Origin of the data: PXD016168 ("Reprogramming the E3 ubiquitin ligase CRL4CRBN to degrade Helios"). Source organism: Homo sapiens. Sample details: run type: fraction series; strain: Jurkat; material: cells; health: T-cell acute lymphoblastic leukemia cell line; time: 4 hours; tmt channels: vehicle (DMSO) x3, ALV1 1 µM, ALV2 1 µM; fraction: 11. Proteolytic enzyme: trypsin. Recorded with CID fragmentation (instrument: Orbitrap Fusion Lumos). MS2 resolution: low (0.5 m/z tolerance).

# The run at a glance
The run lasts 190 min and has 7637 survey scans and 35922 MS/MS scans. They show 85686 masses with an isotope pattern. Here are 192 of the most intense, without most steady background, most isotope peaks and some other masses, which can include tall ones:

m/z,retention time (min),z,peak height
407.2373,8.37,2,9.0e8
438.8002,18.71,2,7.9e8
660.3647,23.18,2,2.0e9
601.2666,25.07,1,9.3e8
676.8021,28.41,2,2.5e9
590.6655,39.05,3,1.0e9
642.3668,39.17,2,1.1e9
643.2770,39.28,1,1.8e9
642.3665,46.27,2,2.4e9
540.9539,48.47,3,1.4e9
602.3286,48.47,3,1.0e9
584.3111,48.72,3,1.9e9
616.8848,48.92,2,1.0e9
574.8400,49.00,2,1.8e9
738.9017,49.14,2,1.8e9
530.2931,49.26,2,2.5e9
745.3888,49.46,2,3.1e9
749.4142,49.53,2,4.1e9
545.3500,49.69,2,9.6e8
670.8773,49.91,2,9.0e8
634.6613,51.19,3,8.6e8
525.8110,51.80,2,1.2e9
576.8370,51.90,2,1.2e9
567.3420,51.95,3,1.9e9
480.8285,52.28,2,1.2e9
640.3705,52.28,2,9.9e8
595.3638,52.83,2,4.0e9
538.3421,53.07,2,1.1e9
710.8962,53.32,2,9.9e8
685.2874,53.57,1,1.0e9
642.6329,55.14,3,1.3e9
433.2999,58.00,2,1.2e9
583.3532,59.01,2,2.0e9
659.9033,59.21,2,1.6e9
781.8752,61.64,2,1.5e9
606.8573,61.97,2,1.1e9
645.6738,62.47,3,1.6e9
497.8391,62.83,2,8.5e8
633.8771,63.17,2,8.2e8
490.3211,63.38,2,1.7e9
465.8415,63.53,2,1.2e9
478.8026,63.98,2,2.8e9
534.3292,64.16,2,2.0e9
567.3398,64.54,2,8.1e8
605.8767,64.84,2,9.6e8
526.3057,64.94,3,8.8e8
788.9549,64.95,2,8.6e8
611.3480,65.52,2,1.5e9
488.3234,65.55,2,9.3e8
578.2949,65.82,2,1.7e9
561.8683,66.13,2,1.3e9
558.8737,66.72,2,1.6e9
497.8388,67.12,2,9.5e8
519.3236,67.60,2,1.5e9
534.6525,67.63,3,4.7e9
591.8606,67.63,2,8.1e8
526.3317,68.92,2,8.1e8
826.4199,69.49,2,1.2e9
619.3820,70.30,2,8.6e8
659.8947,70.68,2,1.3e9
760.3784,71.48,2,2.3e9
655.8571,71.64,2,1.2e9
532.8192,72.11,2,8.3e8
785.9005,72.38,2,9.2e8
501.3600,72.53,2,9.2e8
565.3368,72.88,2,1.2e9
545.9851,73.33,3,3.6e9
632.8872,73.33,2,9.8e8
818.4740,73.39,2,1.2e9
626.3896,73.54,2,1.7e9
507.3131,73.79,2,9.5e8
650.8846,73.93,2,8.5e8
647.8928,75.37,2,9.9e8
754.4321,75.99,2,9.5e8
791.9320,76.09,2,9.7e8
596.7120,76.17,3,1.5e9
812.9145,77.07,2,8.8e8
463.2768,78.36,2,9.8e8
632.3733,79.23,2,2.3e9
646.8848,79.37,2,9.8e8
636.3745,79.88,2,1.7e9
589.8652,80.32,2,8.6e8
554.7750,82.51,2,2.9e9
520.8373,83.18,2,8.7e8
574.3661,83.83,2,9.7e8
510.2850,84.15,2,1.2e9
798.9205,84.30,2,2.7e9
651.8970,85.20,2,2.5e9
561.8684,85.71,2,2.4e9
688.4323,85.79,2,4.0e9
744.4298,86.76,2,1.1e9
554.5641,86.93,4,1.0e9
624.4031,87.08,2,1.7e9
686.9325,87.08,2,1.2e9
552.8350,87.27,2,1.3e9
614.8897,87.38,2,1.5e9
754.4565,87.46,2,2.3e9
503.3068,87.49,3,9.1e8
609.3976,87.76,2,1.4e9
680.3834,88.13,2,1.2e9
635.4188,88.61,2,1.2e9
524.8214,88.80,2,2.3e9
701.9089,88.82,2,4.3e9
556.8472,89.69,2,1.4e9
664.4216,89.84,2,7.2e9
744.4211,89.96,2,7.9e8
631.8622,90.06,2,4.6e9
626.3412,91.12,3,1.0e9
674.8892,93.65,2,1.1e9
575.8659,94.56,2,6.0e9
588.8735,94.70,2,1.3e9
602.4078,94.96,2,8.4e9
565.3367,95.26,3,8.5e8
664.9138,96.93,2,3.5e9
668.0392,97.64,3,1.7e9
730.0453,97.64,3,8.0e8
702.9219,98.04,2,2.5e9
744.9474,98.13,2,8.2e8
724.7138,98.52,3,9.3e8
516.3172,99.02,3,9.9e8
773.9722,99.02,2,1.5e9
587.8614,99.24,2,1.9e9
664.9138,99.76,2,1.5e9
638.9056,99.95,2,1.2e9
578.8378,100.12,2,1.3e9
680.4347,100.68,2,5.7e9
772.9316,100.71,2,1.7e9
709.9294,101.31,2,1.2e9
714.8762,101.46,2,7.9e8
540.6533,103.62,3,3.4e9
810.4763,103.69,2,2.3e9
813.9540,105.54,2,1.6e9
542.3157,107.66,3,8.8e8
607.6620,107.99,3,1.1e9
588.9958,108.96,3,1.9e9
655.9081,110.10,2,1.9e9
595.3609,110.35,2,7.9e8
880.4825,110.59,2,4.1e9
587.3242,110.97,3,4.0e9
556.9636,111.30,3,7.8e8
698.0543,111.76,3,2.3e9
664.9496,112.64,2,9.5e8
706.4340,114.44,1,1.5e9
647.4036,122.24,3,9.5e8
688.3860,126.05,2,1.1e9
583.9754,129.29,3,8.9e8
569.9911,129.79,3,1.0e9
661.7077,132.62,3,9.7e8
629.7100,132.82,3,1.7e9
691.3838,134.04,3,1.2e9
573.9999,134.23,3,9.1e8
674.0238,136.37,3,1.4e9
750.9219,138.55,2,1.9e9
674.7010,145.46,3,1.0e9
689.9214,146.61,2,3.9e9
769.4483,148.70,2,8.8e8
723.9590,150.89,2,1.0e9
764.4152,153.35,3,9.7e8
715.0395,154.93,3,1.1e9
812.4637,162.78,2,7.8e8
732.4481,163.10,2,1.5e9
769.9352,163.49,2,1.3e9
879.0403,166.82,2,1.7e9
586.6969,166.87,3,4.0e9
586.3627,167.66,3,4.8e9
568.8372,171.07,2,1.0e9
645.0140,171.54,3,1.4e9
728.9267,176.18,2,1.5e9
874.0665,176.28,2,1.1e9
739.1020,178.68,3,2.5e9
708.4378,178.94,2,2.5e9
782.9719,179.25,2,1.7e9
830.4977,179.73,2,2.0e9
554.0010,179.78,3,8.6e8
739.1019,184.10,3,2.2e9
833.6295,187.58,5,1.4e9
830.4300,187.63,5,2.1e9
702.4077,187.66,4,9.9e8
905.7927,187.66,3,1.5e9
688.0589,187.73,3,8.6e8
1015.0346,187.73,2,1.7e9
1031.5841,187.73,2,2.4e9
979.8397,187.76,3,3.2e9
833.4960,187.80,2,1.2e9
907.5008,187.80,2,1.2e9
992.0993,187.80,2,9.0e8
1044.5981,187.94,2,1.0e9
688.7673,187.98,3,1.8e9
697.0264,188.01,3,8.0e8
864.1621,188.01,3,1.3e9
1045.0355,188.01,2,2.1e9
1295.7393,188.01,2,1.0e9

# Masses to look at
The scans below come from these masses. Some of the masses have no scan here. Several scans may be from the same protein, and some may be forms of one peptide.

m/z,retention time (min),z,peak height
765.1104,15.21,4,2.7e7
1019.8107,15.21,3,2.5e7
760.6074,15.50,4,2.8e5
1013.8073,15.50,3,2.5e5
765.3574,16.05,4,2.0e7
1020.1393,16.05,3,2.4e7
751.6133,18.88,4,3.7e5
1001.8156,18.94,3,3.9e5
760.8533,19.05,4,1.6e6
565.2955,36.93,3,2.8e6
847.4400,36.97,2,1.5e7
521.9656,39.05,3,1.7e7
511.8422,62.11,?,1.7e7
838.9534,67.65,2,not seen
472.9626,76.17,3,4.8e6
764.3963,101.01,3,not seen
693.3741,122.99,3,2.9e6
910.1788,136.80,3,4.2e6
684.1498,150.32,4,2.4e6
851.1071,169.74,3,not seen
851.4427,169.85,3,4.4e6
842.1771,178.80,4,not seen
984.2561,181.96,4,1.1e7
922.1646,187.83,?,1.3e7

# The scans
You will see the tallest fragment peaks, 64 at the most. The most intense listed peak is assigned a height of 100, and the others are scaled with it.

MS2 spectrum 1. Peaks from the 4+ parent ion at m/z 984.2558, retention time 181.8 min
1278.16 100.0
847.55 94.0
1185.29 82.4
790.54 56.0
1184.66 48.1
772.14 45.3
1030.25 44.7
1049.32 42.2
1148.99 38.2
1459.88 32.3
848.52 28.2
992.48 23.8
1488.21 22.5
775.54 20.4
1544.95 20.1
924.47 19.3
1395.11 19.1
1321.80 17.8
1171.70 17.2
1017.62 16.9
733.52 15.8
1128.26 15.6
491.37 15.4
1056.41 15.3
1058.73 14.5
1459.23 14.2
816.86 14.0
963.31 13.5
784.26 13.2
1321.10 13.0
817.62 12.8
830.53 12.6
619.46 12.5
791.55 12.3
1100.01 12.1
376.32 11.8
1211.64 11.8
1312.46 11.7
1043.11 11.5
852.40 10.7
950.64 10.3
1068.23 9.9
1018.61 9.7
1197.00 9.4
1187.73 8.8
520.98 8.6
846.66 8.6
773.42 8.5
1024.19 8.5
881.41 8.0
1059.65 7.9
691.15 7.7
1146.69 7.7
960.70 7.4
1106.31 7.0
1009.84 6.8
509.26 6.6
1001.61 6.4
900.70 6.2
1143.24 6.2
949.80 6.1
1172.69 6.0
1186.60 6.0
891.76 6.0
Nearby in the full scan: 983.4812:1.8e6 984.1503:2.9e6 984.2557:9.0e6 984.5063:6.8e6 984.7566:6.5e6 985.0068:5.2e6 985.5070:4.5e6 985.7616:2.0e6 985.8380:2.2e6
Identified fragments: 376.32 = y1 +K(tmt), 491.37 = y2 +D, 619.46 = y3 +Q, 733.52 = y4 +N, 790.54 = y5 +G, 847.55 = y6 +G, 960.70 = y7 +I, 1017.62 = y8 +G, 509.26 = y8 2+, 1146.69 = y9 +E, 691.15 = y11 2+ +SF, 784.26 = y12 2+ +W, 1009.84 = y17 2+, 1197.00 = y21 2+, 775.54 = b6, 1058.73 = b9 +PSV, 1171.70 = b10 +I, 772.14 = b14 2+, 1056.41 = b20 2+, 1100.01 = b21 2+ +S, 1128.26 = b22 2+ +G, 1184.66 = b23 2+ +I, 1321.10 = b25 2+ +WS, 1395.11 = b26 2+ +F, 1459.23 = b27 2+ +E, 773.42 = y5-NH3, 830.53 = y6-NH3, 900.70 = b17-H2O 2+, 1312.46 = b25-H2O 2+, 1488.21 = y27 2+ or b28 2+, 791.55 = y5 isotope, 848.52 = y6 isotope, 1018.61 = y8 isotope, 1172.69 = b10 isotope
Interpretation: (tmt)-QTGTSAPSVIGSNLSTSVGHSGIWSFEGIGGNQDK(tmt)
Probability correct: 0.99
Source protein: Ankyrin repeat domain-containing protein 17 (ANKRD17, O75179)

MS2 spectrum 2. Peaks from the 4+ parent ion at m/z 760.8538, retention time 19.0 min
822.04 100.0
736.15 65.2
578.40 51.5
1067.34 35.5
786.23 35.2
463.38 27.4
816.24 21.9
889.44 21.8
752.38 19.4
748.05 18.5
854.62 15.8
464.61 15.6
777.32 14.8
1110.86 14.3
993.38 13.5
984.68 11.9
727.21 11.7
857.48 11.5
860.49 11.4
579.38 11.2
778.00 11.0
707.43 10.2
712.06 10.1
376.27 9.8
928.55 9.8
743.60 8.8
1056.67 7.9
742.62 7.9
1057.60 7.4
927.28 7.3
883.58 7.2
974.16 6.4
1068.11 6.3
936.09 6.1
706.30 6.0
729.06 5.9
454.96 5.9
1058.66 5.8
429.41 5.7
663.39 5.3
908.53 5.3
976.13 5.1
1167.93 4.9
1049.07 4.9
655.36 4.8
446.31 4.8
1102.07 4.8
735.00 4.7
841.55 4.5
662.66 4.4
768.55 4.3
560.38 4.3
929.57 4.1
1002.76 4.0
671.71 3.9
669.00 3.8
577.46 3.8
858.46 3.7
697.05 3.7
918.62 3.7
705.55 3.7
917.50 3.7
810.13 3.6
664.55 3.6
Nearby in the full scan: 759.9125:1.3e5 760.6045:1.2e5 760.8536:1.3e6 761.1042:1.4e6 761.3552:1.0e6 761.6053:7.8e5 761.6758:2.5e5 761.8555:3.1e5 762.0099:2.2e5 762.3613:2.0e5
Identified fragments: 376.27 = y1 +K(tmt), 463.38 = y2 +S, 578.40 = y3 +D, 707.43 = y4 +E, 908.53 = y6 +SN, 786.23 = y12 2+, 655.36 = b5, 857.48 = b7 +SD, 928.55 = b8 +A, 1056.67 = b9 +Q, 736.15 = b13 2+, 974.16 = b17 2+, 1067.34 = b19 2+ +GE, 1110.86 = b20 2+ +S, 446.31 = y2-NH3, 560.38 = y3-H2O, 993.38 = y16 2+ or b18-H2O 2+, 579.38 = y3 isotope, 858.46 = b7 isotope, 929.57 = b8 isotope
Interpretation: (tmt)-TLN(-nh3)GGSDAQDGNQPQHNGESNEDSK(tmt)
Probability correct: 0.70
Source protein: PC4 and SFRS1-interacting protein (PSIP1, O75475), if the peptide is right

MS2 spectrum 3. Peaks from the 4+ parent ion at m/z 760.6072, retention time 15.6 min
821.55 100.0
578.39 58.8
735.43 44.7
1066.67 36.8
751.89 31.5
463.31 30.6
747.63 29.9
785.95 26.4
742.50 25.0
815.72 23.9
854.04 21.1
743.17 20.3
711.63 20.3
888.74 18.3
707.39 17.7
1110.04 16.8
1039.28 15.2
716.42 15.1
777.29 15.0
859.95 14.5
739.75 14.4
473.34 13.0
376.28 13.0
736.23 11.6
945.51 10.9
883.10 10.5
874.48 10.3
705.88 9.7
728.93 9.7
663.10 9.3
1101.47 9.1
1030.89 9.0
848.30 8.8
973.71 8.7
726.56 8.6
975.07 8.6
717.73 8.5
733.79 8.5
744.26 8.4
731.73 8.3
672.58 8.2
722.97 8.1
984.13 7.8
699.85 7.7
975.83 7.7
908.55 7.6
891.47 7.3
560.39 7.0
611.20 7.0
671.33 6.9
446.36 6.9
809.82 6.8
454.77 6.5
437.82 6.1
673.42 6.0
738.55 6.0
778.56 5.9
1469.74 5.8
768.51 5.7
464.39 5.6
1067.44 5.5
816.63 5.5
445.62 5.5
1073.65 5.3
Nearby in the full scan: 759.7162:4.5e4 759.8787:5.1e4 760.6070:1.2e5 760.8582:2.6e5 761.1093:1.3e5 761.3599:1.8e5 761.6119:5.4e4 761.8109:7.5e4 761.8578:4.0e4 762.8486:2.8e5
Identified fragments: 376.28 = y1 +K(tmt), 463.31 = y2 +S, 578.39 = y3 +D, 707.39 = y4 +E, 821.55 = y5 +N, 908.55 = y6 +S, 454.77 = y6 2+, 785.95 = y12 2+, 984.13 = y16 2+, 722.97 = y18 3+ +AQ, 874.48 = b7, 437.82 = b7 2+, 945.51 = b8 +A, 473.34 = b8 2+, 1073.65 = b9 +Q, 671.33 = b12 2+ +D(-h2o)GN, 1469.74 = b13 +Q, 735.43 = b13 2+, 848.30 = b15 2+ +PQ, 973.71 = b17 2+ +HN, 1066.67 = b19 2+ +GE, 1110.04 = b20 2+ +S, 446.36 = y2-NH3, 560.39 = y3-H2O, 891.47 = y6-NH3, 975.07 = y16-H2O 2+, 742.50 = b6-NH3, 726.56 = b13-H2O 2+, 1101.47 = b20-NH3 2+ or b20-H2O 2+, 464.39 = y2 isotope
Interpretation: (tmt)-TLNGGSDAQD(-h2o)GNQPQHNGESNEDSK(tmt)
Probability correct: 0.85
Source protein: PC4 and SFRS1-interacting protein (PSIP1, O75475)

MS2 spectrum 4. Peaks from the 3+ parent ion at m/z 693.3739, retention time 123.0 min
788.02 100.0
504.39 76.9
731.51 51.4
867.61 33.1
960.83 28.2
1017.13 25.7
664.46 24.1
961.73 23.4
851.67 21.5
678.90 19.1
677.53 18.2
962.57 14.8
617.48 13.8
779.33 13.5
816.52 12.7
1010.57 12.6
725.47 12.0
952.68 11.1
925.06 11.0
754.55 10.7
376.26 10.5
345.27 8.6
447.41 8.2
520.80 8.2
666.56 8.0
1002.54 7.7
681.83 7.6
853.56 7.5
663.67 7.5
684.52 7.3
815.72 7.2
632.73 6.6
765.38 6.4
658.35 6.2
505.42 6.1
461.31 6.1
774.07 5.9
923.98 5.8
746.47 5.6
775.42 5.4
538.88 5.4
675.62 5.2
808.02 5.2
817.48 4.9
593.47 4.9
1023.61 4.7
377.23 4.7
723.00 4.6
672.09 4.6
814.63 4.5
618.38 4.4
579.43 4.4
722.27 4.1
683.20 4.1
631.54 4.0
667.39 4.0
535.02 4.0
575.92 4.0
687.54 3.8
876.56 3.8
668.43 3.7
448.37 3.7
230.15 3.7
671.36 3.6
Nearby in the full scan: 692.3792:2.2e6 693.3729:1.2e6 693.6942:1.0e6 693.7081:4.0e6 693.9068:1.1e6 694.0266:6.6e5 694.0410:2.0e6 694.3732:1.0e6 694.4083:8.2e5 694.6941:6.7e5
Identified fragments: 345.27 = y3 +LGR, 725.47 = y7, 1010.57 = y10 +PST, 851.67 = y16 2+, 666.56 = b4, 677.53 = b10 2+, 754.55 = b12 2+ +PG, 867.61 = b14 2+ +PE, 952.68 = b16 2+ +LG, 667.39 = b4 isotope
Interpretation: (tmt)-FAMSAR(me2)FPSTPGPELGR
Probability correct: 0.75
Source protein: Histone-lysine N-methyltransferase 2D (KMT2D, O14686), if the peptide is right

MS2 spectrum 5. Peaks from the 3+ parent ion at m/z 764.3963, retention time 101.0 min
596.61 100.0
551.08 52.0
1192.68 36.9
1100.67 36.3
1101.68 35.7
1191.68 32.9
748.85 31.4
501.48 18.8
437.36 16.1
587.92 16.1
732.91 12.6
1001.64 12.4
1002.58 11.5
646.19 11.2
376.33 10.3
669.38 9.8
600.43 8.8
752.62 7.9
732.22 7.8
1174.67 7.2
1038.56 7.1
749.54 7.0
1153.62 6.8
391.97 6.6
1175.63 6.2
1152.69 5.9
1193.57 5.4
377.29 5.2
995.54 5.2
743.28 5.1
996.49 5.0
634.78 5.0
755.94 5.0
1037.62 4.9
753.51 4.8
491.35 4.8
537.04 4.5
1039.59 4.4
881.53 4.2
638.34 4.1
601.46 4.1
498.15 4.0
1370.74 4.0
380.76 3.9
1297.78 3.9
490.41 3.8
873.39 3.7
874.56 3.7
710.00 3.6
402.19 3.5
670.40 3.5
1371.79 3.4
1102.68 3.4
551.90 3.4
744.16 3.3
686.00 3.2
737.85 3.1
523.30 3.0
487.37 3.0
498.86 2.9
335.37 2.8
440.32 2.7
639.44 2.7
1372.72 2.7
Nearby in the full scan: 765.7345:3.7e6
Identified fragments: 376.33 = y1 +K(tmt), 523.30 = y2 +M(ox), 638.34 = y3 +D, 881.53 = y5 +EN, 995.54 = y6 +N, 1191.68 = y8 +PV, 596.61 = y8 2+, 646.19 = y9 2+ +V, 710.00 = y10 2+ +Q, 487.37 = b2 +(tmt)-EQ, 600.43 = b3 +I, 437.36 = b5 2+ +C(cam)L, 1001.64 = b6 +Q, 501.48 = b6 2+, 1100.67 = b7 +V, 551.08 = b7 2+, 1174.67 = y8-NH3, 601.46 = b3 isotope, 1175.63 = y8-NH3 isotope
Interpretation: (tmt)-EQIC(cam)LQVPVNENDM(ox)K(tmt)
Probability correct: 0.99
Source protein: 5-formyltetrahydrofolate cyclo-ligase (MTHFS, P49914)

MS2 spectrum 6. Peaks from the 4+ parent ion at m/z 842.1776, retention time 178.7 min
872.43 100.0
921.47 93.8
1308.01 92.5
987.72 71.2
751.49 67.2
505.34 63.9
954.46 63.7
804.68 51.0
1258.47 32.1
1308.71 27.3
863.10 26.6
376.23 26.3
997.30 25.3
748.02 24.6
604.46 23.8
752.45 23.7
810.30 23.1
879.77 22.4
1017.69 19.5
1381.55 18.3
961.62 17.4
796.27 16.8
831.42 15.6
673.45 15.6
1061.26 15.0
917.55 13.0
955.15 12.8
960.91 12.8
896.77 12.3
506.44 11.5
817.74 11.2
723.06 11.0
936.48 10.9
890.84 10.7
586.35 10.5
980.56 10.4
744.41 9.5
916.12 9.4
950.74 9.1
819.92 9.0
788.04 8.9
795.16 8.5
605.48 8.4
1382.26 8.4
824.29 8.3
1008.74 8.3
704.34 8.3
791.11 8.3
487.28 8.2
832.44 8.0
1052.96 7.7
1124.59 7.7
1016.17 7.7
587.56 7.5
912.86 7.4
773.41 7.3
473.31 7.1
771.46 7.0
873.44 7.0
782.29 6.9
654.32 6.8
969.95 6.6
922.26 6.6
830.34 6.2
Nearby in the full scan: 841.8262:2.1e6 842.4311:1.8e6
Identified fragments: 376.23 = y1 +K(tmt), 505.34 = y2 +E, 604.46 = y3 +V, 751.49 = y4 +F, 723.06 = y10 2+, 879.77 = y13 2+ +ALE, 936.48 = y14 2+ +L, 810.30 = y19 3+, 804.68 = b12 2+, 896.77 = b14 2+ +AL, 960.91 = b15 2+ +E, 1017.69 = b16 2+ +L, 1061.26 = b17 2+ +S, 1258.47 = b20 2+ +QHE, 1308.01 = b21 2+ +V, 1381.55 = b22 2+ +F, 487.28 = y2-H2O, 586.35 = y3-H2O, 1008.74 = b16-H2O 2+, 506.44 = y2 isotope, 605.48 = y3 isotope, 752.45 = y4 isotope
Interpretation: (tmt)-M(ox)LETC(cam)GDAENQLALELSQHEVFVEK(tmt) as its M+1 isotope
Probability correct: 0.95
Source protein: Rho GTPase-activating protein 17 (ARHGAP17, Q68EM7)

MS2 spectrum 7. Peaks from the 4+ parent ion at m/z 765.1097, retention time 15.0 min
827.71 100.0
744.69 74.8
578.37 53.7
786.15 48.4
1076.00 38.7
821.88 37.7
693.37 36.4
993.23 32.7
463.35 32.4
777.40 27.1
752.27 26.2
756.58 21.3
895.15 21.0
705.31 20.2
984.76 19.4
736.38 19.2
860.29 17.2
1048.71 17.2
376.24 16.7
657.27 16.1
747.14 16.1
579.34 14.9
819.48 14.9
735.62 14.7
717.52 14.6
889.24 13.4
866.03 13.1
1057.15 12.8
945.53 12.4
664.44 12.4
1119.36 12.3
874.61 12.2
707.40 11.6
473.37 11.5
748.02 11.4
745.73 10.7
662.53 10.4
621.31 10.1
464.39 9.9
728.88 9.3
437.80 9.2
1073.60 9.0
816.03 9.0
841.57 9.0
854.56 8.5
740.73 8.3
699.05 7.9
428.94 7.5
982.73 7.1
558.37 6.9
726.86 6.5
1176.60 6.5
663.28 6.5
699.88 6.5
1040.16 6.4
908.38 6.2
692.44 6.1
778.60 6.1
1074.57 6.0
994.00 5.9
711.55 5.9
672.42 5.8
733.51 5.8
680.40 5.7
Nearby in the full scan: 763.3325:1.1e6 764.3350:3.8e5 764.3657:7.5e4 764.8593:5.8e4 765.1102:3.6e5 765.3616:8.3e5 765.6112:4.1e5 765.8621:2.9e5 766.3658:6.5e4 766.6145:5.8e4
Relative to scan 3, the neutral mass is about 18.01 Da heavier. Shared peaks include scan 3's b8, b9, y1, y2, y3, y4, y6 and y12 2+. Shifted by that mass, divided by the ion's charge: scan 3's b12 2+ to 680.40, b13 2+ to 744.69, b17 2+ to 982.73, b20 2+ to 1119.36, y16 2+ to 993.23.
Identified fragments: 376.24 = y1 +K(tmt), 463.35 = y2 +S, 578.37 = y3 +D, 707.40 = y4 +E, 908.38 = y6 +SN, 786.15 = y12 2+, 993.23 = y16 2+, 662.53 = y16 3+, 1057.15 = y17 2+ +Q, 705.31 = y17 3+, 558.37 = b3 +(tmt)-TLN, 672.42 = b5 +GG, 874.61 = b7 +SD, 945.53 = b8 +A, 1073.60 = b9 +Q, 680.40 = b12 2+ +DGN, 744.69 = b13 2+ +Q, 982.73 = b17 2+, 1119.36 = b20 2+ +GES, 735.62 = b13-H2O 2+, 464.39 = y2 isotope, 579.34 = y3 isotope, 1074.57 = b9 isotope
Interpretation: (tmt)-TLNGGSDAQDGNQPQHNGESNEDSK(tmt)
Probability correct: 0.99
Source protein: PC4 and SFRS1-interacting protein (PSIP1, O75475)

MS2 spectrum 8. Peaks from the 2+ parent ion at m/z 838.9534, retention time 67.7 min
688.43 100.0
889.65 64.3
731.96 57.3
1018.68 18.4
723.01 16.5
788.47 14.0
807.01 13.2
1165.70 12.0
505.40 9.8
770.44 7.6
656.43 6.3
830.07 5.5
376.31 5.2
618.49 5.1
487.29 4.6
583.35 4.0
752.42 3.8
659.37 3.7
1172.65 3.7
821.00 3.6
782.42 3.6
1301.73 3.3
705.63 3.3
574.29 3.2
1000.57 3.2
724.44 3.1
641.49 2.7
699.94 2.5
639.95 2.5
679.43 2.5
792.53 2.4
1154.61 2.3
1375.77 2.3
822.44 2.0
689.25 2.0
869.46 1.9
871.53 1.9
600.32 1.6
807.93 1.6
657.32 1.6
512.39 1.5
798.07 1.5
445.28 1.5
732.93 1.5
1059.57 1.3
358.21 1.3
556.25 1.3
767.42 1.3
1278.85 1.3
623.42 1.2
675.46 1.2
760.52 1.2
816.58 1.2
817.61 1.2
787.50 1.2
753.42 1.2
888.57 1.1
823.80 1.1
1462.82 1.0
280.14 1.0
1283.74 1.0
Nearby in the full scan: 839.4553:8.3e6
Identified fragments: 376.31 = y1 +K(tmt), 505.40 = y2 +E, 618.49 = y3 +I, 705.63 = y4 +S, 792.53 = y5 +S, 889.65 = y6 +P, 1018.68 = y7 +E, 1165.70 = y8 +M(ox), 583.35 = y8 2+, 639.95 = y9 2+ +L, 1375.77 = y10 +P, 688.43 = y10 2+, 731.96 = y11 2+ +S, 782.42 = y12 2+ +T, 659.37 = b6, 788.47 = b7 +E, 1059.57 = b10 +PSS, 1172.65 = b11 +I, 1301.73 = b12 +E, 1000.57 = y7-H2O, 679.43 = y10-H2O 2+, 723.01 = y11-H2O 2+, 641.49 = b6-H2O, 770.44 = b7-H2O, 1154.61 = b11-H2O, 1283.74 = b12-H2O, 830.07 = precursor-H2O 2+
Interpretation: ITSPLM(ox)EPSSIEK(tmt)
Probability correct: 0.99
Source protein: Proteasome subunit alpha type-5 (PSMA5, P28066)

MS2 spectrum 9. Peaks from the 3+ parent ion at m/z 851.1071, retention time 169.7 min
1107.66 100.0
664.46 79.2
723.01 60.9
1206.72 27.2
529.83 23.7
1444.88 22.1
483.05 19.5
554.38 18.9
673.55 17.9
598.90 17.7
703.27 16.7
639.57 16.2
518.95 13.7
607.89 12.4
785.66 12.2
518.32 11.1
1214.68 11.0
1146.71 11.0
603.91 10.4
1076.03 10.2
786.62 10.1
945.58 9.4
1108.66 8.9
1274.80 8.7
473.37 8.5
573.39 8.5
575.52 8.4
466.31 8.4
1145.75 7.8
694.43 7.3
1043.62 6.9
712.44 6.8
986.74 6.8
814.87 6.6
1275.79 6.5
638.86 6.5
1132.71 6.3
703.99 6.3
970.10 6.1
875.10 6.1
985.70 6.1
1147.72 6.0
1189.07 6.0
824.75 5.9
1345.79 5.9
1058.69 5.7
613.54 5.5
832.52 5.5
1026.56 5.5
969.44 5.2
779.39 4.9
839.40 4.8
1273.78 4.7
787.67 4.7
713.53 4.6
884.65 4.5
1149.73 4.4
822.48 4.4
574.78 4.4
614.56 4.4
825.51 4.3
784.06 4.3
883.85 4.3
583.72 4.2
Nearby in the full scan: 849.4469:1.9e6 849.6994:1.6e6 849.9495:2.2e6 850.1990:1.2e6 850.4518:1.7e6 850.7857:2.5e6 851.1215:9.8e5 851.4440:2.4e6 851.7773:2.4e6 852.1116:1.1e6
Identified fragments: 466.31 = y3 +YQR, 694.43 = y5 +DI, 822.48 = y6 +Q, 1107.66 = y9 +PST, 554.38 = y9 2+, 1206.72 = y10 +V, 603.91 = y10 2+, 703.99 = y12 2+ +SI, 832.52 = b5, 945.58 = b6 +I, 473.37 = b6 2+, 1058.69 = b7 +I, 529.83 = b7 2+, 1145.75 = b8 +S, 573.39 = b8 2+, 1345.79 = b10 +SI, 673.55 = b10 2+, 1444.88 = b11 +V, 723.01 = b11 2+, 1043.62 = b17 2+, 1214.68 = b9-H2O, 664.46 = b10-H2O 2+, 1108.66 = y9 isotope
Interpretation: (tmt)-EEETNIISSIVPSTQDIYQR
Probability correct: 0.90
Source protein: Centrosomal protein of 295 kDa (CEP295, Q9C0D2)

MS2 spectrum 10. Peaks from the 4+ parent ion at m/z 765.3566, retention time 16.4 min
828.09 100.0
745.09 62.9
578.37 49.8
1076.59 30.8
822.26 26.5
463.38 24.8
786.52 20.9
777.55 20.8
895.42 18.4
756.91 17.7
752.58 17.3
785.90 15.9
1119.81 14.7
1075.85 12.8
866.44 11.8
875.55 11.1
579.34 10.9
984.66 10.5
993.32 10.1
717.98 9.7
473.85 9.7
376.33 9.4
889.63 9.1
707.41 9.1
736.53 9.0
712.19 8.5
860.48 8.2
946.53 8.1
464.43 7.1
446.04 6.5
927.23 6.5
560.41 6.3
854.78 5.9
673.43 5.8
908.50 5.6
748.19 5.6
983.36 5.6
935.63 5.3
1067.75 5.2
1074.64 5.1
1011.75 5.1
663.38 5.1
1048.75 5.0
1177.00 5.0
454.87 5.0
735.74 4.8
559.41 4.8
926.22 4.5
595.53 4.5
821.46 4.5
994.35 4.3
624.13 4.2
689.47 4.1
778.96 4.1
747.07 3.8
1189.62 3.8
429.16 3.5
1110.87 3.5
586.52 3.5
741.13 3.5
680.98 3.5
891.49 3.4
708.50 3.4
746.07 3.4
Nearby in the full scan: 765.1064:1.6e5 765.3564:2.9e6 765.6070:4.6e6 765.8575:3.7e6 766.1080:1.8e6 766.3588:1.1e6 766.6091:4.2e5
Against scan 7, the neutral mass is about 0.99 Da heavier. Recurring here: that scan's b20 2+, y1, y2, y3, y4, y6, y12 2+ and y16 2+.
Identified fragments: 376.33 = y1 +K(tmt), 463.38 = y2 +S, 578.37 = y3 +D, 707.41 = y4 +E, 821.46 = y5 +N, 908.50 = y6 +S, 454.87 = y6 2+, 785.90 = y12 2+, 935.63 = y15 2+ +GNQ, 993.32 = y16 2+ +D, 559.41 = b3 +(tmt)-TLN(deam), 673.43 = b5 +GG, 875.55 = b7 +SD, 946.53 = b8 +A, 473.85 = b8 2+, 1074.64 = b9 +Q, 1189.62 = b10 +D, 680.98 = b12 2+ +GN, 745.09 = b13 2+ +Q, 1011.75 = b18 2+, 1075.85 = b19 2+ +E, 1119.81 = b20 2+ +S, 560.41 = y3-H2O, 689.47 = y4-H2O, 891.49 = y6-NH3, 464.43 = y2 isotope, 579.34 = y3 isotope, 708.50 = y4 isotope
Interpretation: (tmt)-TLN(deam)GGSDAQDGNQPQHNGESNEDSK(tmt)
Probability correct: 0.95
Source protein: PC4 and SFRS1-interacting protein (PSIP1, O75475)

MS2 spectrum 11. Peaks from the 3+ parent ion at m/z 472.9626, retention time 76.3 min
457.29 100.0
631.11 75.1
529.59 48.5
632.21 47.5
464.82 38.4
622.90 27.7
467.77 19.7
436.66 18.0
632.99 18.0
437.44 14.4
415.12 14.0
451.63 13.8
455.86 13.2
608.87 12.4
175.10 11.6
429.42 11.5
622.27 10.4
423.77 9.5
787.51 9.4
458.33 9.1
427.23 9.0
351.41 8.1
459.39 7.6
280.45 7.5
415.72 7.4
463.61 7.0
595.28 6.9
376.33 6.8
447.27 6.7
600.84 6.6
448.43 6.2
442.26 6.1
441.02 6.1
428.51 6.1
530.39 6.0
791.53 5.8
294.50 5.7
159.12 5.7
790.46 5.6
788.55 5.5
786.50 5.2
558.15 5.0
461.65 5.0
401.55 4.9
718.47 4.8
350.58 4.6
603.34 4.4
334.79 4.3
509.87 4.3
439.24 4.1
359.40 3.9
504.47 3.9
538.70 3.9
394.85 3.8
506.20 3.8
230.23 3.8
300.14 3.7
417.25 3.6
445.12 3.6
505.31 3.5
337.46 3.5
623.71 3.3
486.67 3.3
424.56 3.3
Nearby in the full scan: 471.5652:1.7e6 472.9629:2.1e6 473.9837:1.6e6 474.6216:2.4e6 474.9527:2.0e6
Identified fragments: nothing assigned
Interpretation: no reliable match

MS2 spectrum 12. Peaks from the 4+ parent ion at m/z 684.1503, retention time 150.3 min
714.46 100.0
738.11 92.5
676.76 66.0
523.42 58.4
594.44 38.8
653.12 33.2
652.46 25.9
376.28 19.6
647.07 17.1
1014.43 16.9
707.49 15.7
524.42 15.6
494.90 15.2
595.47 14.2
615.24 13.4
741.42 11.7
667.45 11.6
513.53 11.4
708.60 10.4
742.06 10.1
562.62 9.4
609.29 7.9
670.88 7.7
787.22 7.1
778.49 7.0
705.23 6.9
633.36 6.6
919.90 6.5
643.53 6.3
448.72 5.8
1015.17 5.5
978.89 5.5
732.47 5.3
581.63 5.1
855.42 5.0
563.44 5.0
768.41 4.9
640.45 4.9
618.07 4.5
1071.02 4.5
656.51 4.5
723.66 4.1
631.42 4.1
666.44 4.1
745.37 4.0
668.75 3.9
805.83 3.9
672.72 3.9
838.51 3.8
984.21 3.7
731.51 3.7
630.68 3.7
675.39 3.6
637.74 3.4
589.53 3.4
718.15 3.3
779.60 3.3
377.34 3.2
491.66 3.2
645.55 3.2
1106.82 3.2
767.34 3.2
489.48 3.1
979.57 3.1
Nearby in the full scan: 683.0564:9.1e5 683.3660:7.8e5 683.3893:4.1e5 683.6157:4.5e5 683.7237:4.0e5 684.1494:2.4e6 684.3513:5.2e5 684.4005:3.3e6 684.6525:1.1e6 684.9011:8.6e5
Identified fragments: 376.28 = y1 +K(tmt), 523.42 = y2 +F, 594.44 = y3 +A, 707.49 = y4 +L, 778.49 = y5 +A, 631.42 = b3 +(tmt)-C(cam)LQ, 768.41 = b4 +H, 513.53 = b6 2+ +QE, 741.42 = b8 2+ +VK(tmt), 494.90 = b8 3+, 615.24 = b11 3+ +PYT, 653.12 = b12 3+ +L, 1014.43 = b13 2+ +A, 676.76 = b13 3+, 714.46 = b14 3+ +L, 738.11 = b15 3+ +A, 377.34 = y1 isotope, 524.42 = y2 isotope, 595.47 = y3 isotope, 779.60 = y5 isotope
Interpretation: (tmt)-C(cam)LQHQEVK(tmt)PYTLALAFK(tmt)
Probability correct: 0.99
Source protein: 5-formyltetrahydrofolate cyclo-ligase (MTHFS, P49914)

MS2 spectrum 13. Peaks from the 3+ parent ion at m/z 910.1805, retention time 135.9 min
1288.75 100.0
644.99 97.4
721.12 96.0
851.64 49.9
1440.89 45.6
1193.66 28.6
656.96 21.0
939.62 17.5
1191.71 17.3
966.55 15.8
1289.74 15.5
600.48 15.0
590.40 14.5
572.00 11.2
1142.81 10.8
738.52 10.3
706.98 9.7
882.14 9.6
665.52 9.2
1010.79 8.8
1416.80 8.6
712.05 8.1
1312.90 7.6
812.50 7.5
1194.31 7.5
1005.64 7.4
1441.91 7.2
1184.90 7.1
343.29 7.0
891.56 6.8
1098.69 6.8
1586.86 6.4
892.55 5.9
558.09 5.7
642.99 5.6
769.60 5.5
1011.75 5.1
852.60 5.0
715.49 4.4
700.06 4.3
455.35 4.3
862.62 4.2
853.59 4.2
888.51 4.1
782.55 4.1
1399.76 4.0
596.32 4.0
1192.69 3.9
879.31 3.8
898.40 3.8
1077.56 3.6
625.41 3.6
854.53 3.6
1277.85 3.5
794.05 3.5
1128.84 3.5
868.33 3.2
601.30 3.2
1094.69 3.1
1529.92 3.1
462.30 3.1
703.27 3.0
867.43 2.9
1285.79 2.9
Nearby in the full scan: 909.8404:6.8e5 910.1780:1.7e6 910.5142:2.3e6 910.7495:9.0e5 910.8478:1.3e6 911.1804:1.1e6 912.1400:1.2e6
Identified fragments: 715.49 = y8, 812.50 = y9 +P, 966.55 = y11 +GP, 1094.69 = y12 +Q, 1191.71 = y13 +P, 596.32 = y13 2+, 1288.75 = y14 +P, 644.99 = y14 2+, 1416.80 = y15 +Q, 1529.92 = y16 +L, 1586.86 = y17 +G, 794.05 = y17 2+, 862.62 = y18 2+ +H, 939.62 = y20 2+ +PG, 1193.66 = y25 2+, 343.29 = b1 +(tmt)-L, 625.41 = b4 +PGQ, 738.52 = b5 +L, 851.64 = b6 +L, 1005.64 = b8 +PG, 1142.81 = b9 +H, 572.00 = b9 2+, 600.48 = b10 2+ +G, 1312.90 = b11 +L, 656.96 = b11 2+, 1440.89 = b12 +Q, 721.12 = b12 2+, 769.60 = b13 2+ +P, 882.14 = b15 2+ +PQ, 1128.84 = b21 2+, 1277.85 = b25 2+, 1399.76 = y15-NH3, 712.05 = b12-H2O 2+, 852.60 = b6 isotope, 1289.74 = y14 isotope, 1441.91 = b12 isotope
Interpretation: (tmt)-LPGQLLPGHGLQPPQGPPGGQAGGLR
Probability correct: 0.99
Source protein: Histone-lysine N-methyltransferase 2D (KMT2D, O14686)

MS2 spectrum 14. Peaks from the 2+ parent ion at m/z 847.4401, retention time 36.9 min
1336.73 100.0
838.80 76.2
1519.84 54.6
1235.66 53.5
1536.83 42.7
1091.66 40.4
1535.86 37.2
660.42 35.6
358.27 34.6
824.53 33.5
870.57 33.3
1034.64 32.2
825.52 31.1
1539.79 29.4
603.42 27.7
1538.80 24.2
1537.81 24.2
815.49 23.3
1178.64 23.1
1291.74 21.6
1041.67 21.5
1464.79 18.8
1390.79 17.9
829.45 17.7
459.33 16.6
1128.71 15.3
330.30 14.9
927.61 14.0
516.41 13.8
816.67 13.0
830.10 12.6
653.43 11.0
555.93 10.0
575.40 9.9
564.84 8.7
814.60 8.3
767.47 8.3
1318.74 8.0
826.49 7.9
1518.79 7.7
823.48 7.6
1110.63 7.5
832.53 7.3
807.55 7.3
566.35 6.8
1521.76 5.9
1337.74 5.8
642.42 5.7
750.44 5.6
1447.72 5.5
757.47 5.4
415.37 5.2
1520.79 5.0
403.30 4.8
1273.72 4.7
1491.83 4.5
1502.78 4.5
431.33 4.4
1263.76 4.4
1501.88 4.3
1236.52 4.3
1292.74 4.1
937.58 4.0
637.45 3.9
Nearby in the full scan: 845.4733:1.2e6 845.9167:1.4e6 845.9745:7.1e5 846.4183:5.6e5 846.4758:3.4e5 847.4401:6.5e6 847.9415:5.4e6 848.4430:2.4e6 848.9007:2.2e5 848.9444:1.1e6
Identified fragments: 403.30 = y3 +VER, 566.35 = y4 +Y, 653.43 = y5 +S, 767.47 = y6 +N, 824.53 = y7 +G, 937.58 = y8 +L, 1034.64 = y9 +P, 1091.66 = y10 +G, 1178.64 = y11 +S, 1235.66 = y12 +G, 1336.73 = y13 +T, 358.27 = b1 +(tmt)-Q, 459.33 = b2 +T, 516.41 = b3 +G, 603.42 = b4 +S, 660.42 = b5 +G, 757.47 = b6 +P, 870.57 = b7 +L, 927.61 = b8 +G, 1041.67 = b9 +N, 1128.71 = b10 +S, 1291.74 = b11 +Y, 1390.79 = b12 +V, 1519.84 = b13 +E, 750.44 = y6-NH3, 807.55 = y7-NH3, 1318.74 = y13-H2O, 642.42 = b5-H2O, 1110.63 = b10-H2O, 1273.72 = b11-H2O, 1501.88 = b13-H2O, 1502.78 = b13-NH3, 330.30 = a1, 431.33 = a2, 575.40 = a4, 1263.76 = a11, 1491.83 = a13, 838.80 = precursor-H2O 2+, 1236.52 = y12 isotope, 1292.74 = b11 isotope, 1337.74 = y13 isotope, 1520.79 = b13 isotope
Interpretation: (tmt)-QTGSGPLGNSYVER
Probability correct: 0.99
Source protein: Death domain-associated protein 6 (DAXX, Q9UER7)

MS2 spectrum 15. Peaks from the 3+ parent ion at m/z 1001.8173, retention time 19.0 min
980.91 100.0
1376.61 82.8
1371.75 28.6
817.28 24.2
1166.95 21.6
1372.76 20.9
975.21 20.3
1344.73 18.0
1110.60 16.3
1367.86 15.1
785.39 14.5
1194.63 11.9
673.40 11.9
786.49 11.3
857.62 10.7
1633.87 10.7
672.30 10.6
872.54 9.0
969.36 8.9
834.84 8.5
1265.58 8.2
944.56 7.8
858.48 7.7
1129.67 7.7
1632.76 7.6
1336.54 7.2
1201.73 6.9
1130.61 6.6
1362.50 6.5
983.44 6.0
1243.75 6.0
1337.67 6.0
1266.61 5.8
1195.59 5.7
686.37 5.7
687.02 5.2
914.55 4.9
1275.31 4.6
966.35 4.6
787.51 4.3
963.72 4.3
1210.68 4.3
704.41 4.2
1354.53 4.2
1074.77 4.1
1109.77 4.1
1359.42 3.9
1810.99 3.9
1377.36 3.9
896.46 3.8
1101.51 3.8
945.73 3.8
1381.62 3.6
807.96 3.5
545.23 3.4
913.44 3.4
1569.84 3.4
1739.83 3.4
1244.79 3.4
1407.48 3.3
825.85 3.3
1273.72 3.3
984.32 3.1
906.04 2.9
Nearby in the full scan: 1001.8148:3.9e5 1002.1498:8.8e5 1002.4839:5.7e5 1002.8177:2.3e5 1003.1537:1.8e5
Identified fragments: 672.30 = y6, 785.39 = y7 +L, 913.44 = y8 +Q, 1194.63 = y11 +GSH, 1265.58 = y12 +A, 1336.54 = y13 +A, 704.41 = y14 2+ +A, 1632.76 = y16 +PQ, 817.28 = y16 2+, 1109.77 = y22 2+, 1273.72 = y25 2+ +SQI, 673.40 = b4, 857.62 = b6 +IA, 944.56 = b7 +S, 1129.67 = b9 +GQ, 1243.75 = b10 +N, 1371.75 = b11 +Q, 834.84 = b14 2+ +PQA, 1166.95 = b21 2+, 1376.61 = b25 2+, 807.96 = y16-H2O 2+, 945.73 = b7 isotope, 1130.61 = b9 isotope, 1195.59 = y11 isotope, 1244.79 = b10 isotope, 1266.61 = y12 isotope, 1337.67 = y13 isotope, 1372.76 = b11 isotope
Interpretation: (tmt)-NNSQIASGQNQPQAAAGSHQLSM(ox)GQPH
Probability correct: 0.99
Source protein: Rho GTPase-activating protein 17 (ARHGAP17, Q68EM7)

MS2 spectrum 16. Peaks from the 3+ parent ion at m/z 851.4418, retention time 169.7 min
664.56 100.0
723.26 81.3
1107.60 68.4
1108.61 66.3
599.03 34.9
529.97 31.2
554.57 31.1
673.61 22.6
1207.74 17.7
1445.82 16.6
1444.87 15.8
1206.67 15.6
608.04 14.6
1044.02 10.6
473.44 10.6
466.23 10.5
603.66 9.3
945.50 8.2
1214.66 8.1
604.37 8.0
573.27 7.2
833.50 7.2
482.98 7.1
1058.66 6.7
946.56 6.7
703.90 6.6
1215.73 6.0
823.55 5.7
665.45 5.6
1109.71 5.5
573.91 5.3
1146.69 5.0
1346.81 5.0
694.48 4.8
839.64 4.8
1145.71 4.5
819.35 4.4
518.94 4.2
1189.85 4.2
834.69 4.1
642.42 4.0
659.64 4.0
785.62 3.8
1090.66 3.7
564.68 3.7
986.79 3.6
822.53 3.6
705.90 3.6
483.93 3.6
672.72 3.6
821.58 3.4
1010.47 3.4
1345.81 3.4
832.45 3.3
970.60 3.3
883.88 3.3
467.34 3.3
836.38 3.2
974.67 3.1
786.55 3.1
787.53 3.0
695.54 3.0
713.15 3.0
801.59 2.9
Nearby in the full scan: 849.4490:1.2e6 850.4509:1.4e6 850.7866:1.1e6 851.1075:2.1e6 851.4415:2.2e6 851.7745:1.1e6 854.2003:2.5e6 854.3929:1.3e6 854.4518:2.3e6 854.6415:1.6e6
Identified fragments: 466.23 = y3 +YQR, 694.48 = y5 +DI, 822.53 = y6 +Q, 1010.47 = y8 +ST, 1107.60 = y9 +P, 554.57 = y9 2+, 1206.67 = y10 +V, 603.66 = y10 2+, 703.90 = y12 2+ +SI, 832.45 = b5, 945.50 = b6 +I, 473.44 = b6 2+, 1058.66 = b7 +I, 529.97 = b7 2+, 1145.71 = b8 +S, 1345.81 = b10 +SI, 673.61 = b10 2+, 1444.87 = b11 +V, 723.26 = b11 2+, 1044.02 = b17 2+, 1214.66 = b9-H2O, 664.56 = b10-H2O 2+, 467.34 = y3 isotope, 1445.82 = b11 isotope
Interpretation: (tmt)-EEETNIISSIVPSTQDIYQR as its M+1 isotope
Probability correct: 0.99
Source protein: Centrosomal protein of 295 kDa (CEP295, Q9C0D2)

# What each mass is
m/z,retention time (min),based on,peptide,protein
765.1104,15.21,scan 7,(tmt)-TLNGGSDAQDGNQPQHNGESNEDSK(tmt),PSIP1
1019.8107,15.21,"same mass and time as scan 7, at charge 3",(tmt)-TLNGGSDAQDGNQPQHNGESNEDSK(tmt),PSIP1
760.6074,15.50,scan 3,(tmt)-TLNGGSDAQD(-h2o)GNQPQHNGESNEDSK(tmt),PSIP1
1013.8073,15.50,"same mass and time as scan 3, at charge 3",(tmt)-TLNGGSDAQD(-h2o)GNQPQHNGESNEDSK(tmt),PSIP1
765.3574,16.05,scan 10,(tmt)-TLN(deam)GGSDAQDGNQPQHNGESNEDSK(tmt),PSIP1
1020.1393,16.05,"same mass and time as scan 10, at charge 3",(tmt)-TLN(deam)GGSDAQDGNQPQHNGESNEDSK(tmt),PSIP1
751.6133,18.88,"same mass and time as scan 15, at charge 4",(tmt)-NNSQIASGQNQPQAAAGSHQLSM(ox)GQPH,ARHGAP17
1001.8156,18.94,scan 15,(tmt)-NNSQIASGQNQPQAAAGSHQLSM(ox)GQPH,ARHGAP17
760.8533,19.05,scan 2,(tmt)-TLN(-nh3)GGSDAQDGNQPQHNGESNEDSK(tmt) (uncertain),"PSIP1, if the peptide is right"
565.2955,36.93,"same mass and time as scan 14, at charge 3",(tmt)-QTGSGPLGNSYVER,DAXX
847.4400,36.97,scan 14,(tmt)-QTGSGPLGNSYVER,DAXX
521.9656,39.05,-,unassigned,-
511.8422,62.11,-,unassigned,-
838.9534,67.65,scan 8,ITSPLM(ox)EPSSIEK(tmt),PSMA5
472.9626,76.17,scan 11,unassigned,-
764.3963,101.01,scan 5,(tmt)-EQIC(cam)LQVPVNENDM(ox)K(tmt),MTHFS
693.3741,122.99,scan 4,(tmt)-FAMSAR(me2)FPSTPGPELGR (uncertain),"KMT2D, if the peptide is right"
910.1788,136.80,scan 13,(tmt)-LPGQLLPGHGLQPPQGPPGGQAGGLR,KMT2D
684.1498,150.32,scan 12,(tmt)-C(cam)LQHQEVK(tmt)PYTLALAFK(tmt),MTHFS
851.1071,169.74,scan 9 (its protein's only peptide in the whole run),(tmt)-EEETNIISSIVPSTQDIYQR,CEP295 (rests on one peptide)
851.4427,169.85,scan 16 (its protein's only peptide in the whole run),(tmt)-EEETNIISSIVPSTQDIYQR as its M+1 isotope,CEP295 (rests on one peptide)
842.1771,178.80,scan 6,(tmt)-M(ox)LETC(cam)GDAENQLALELSQHEVFVEK(tmt) as its M+1 isotope,ARHGAP17
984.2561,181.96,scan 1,(tmt)-QTGTSAPSVIGSNLSTSVGHSGIWSFEGIGGNQDK(tmt),ANKRD17
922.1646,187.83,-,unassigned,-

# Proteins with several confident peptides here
- Scans 5 and 12: 2 peptides of 5-formyltetrahydrofolate cyclo-ligase (MTHFS, P49914). These scans cover residues 160-191 of its 203 residues.
- Scans 6 and 15: 2 peptides of Rho GTPase-activating protein 17 (ARHGAP17, Q68EM7). These scans cover residues 93-117 and 593-619 of its 881 residues.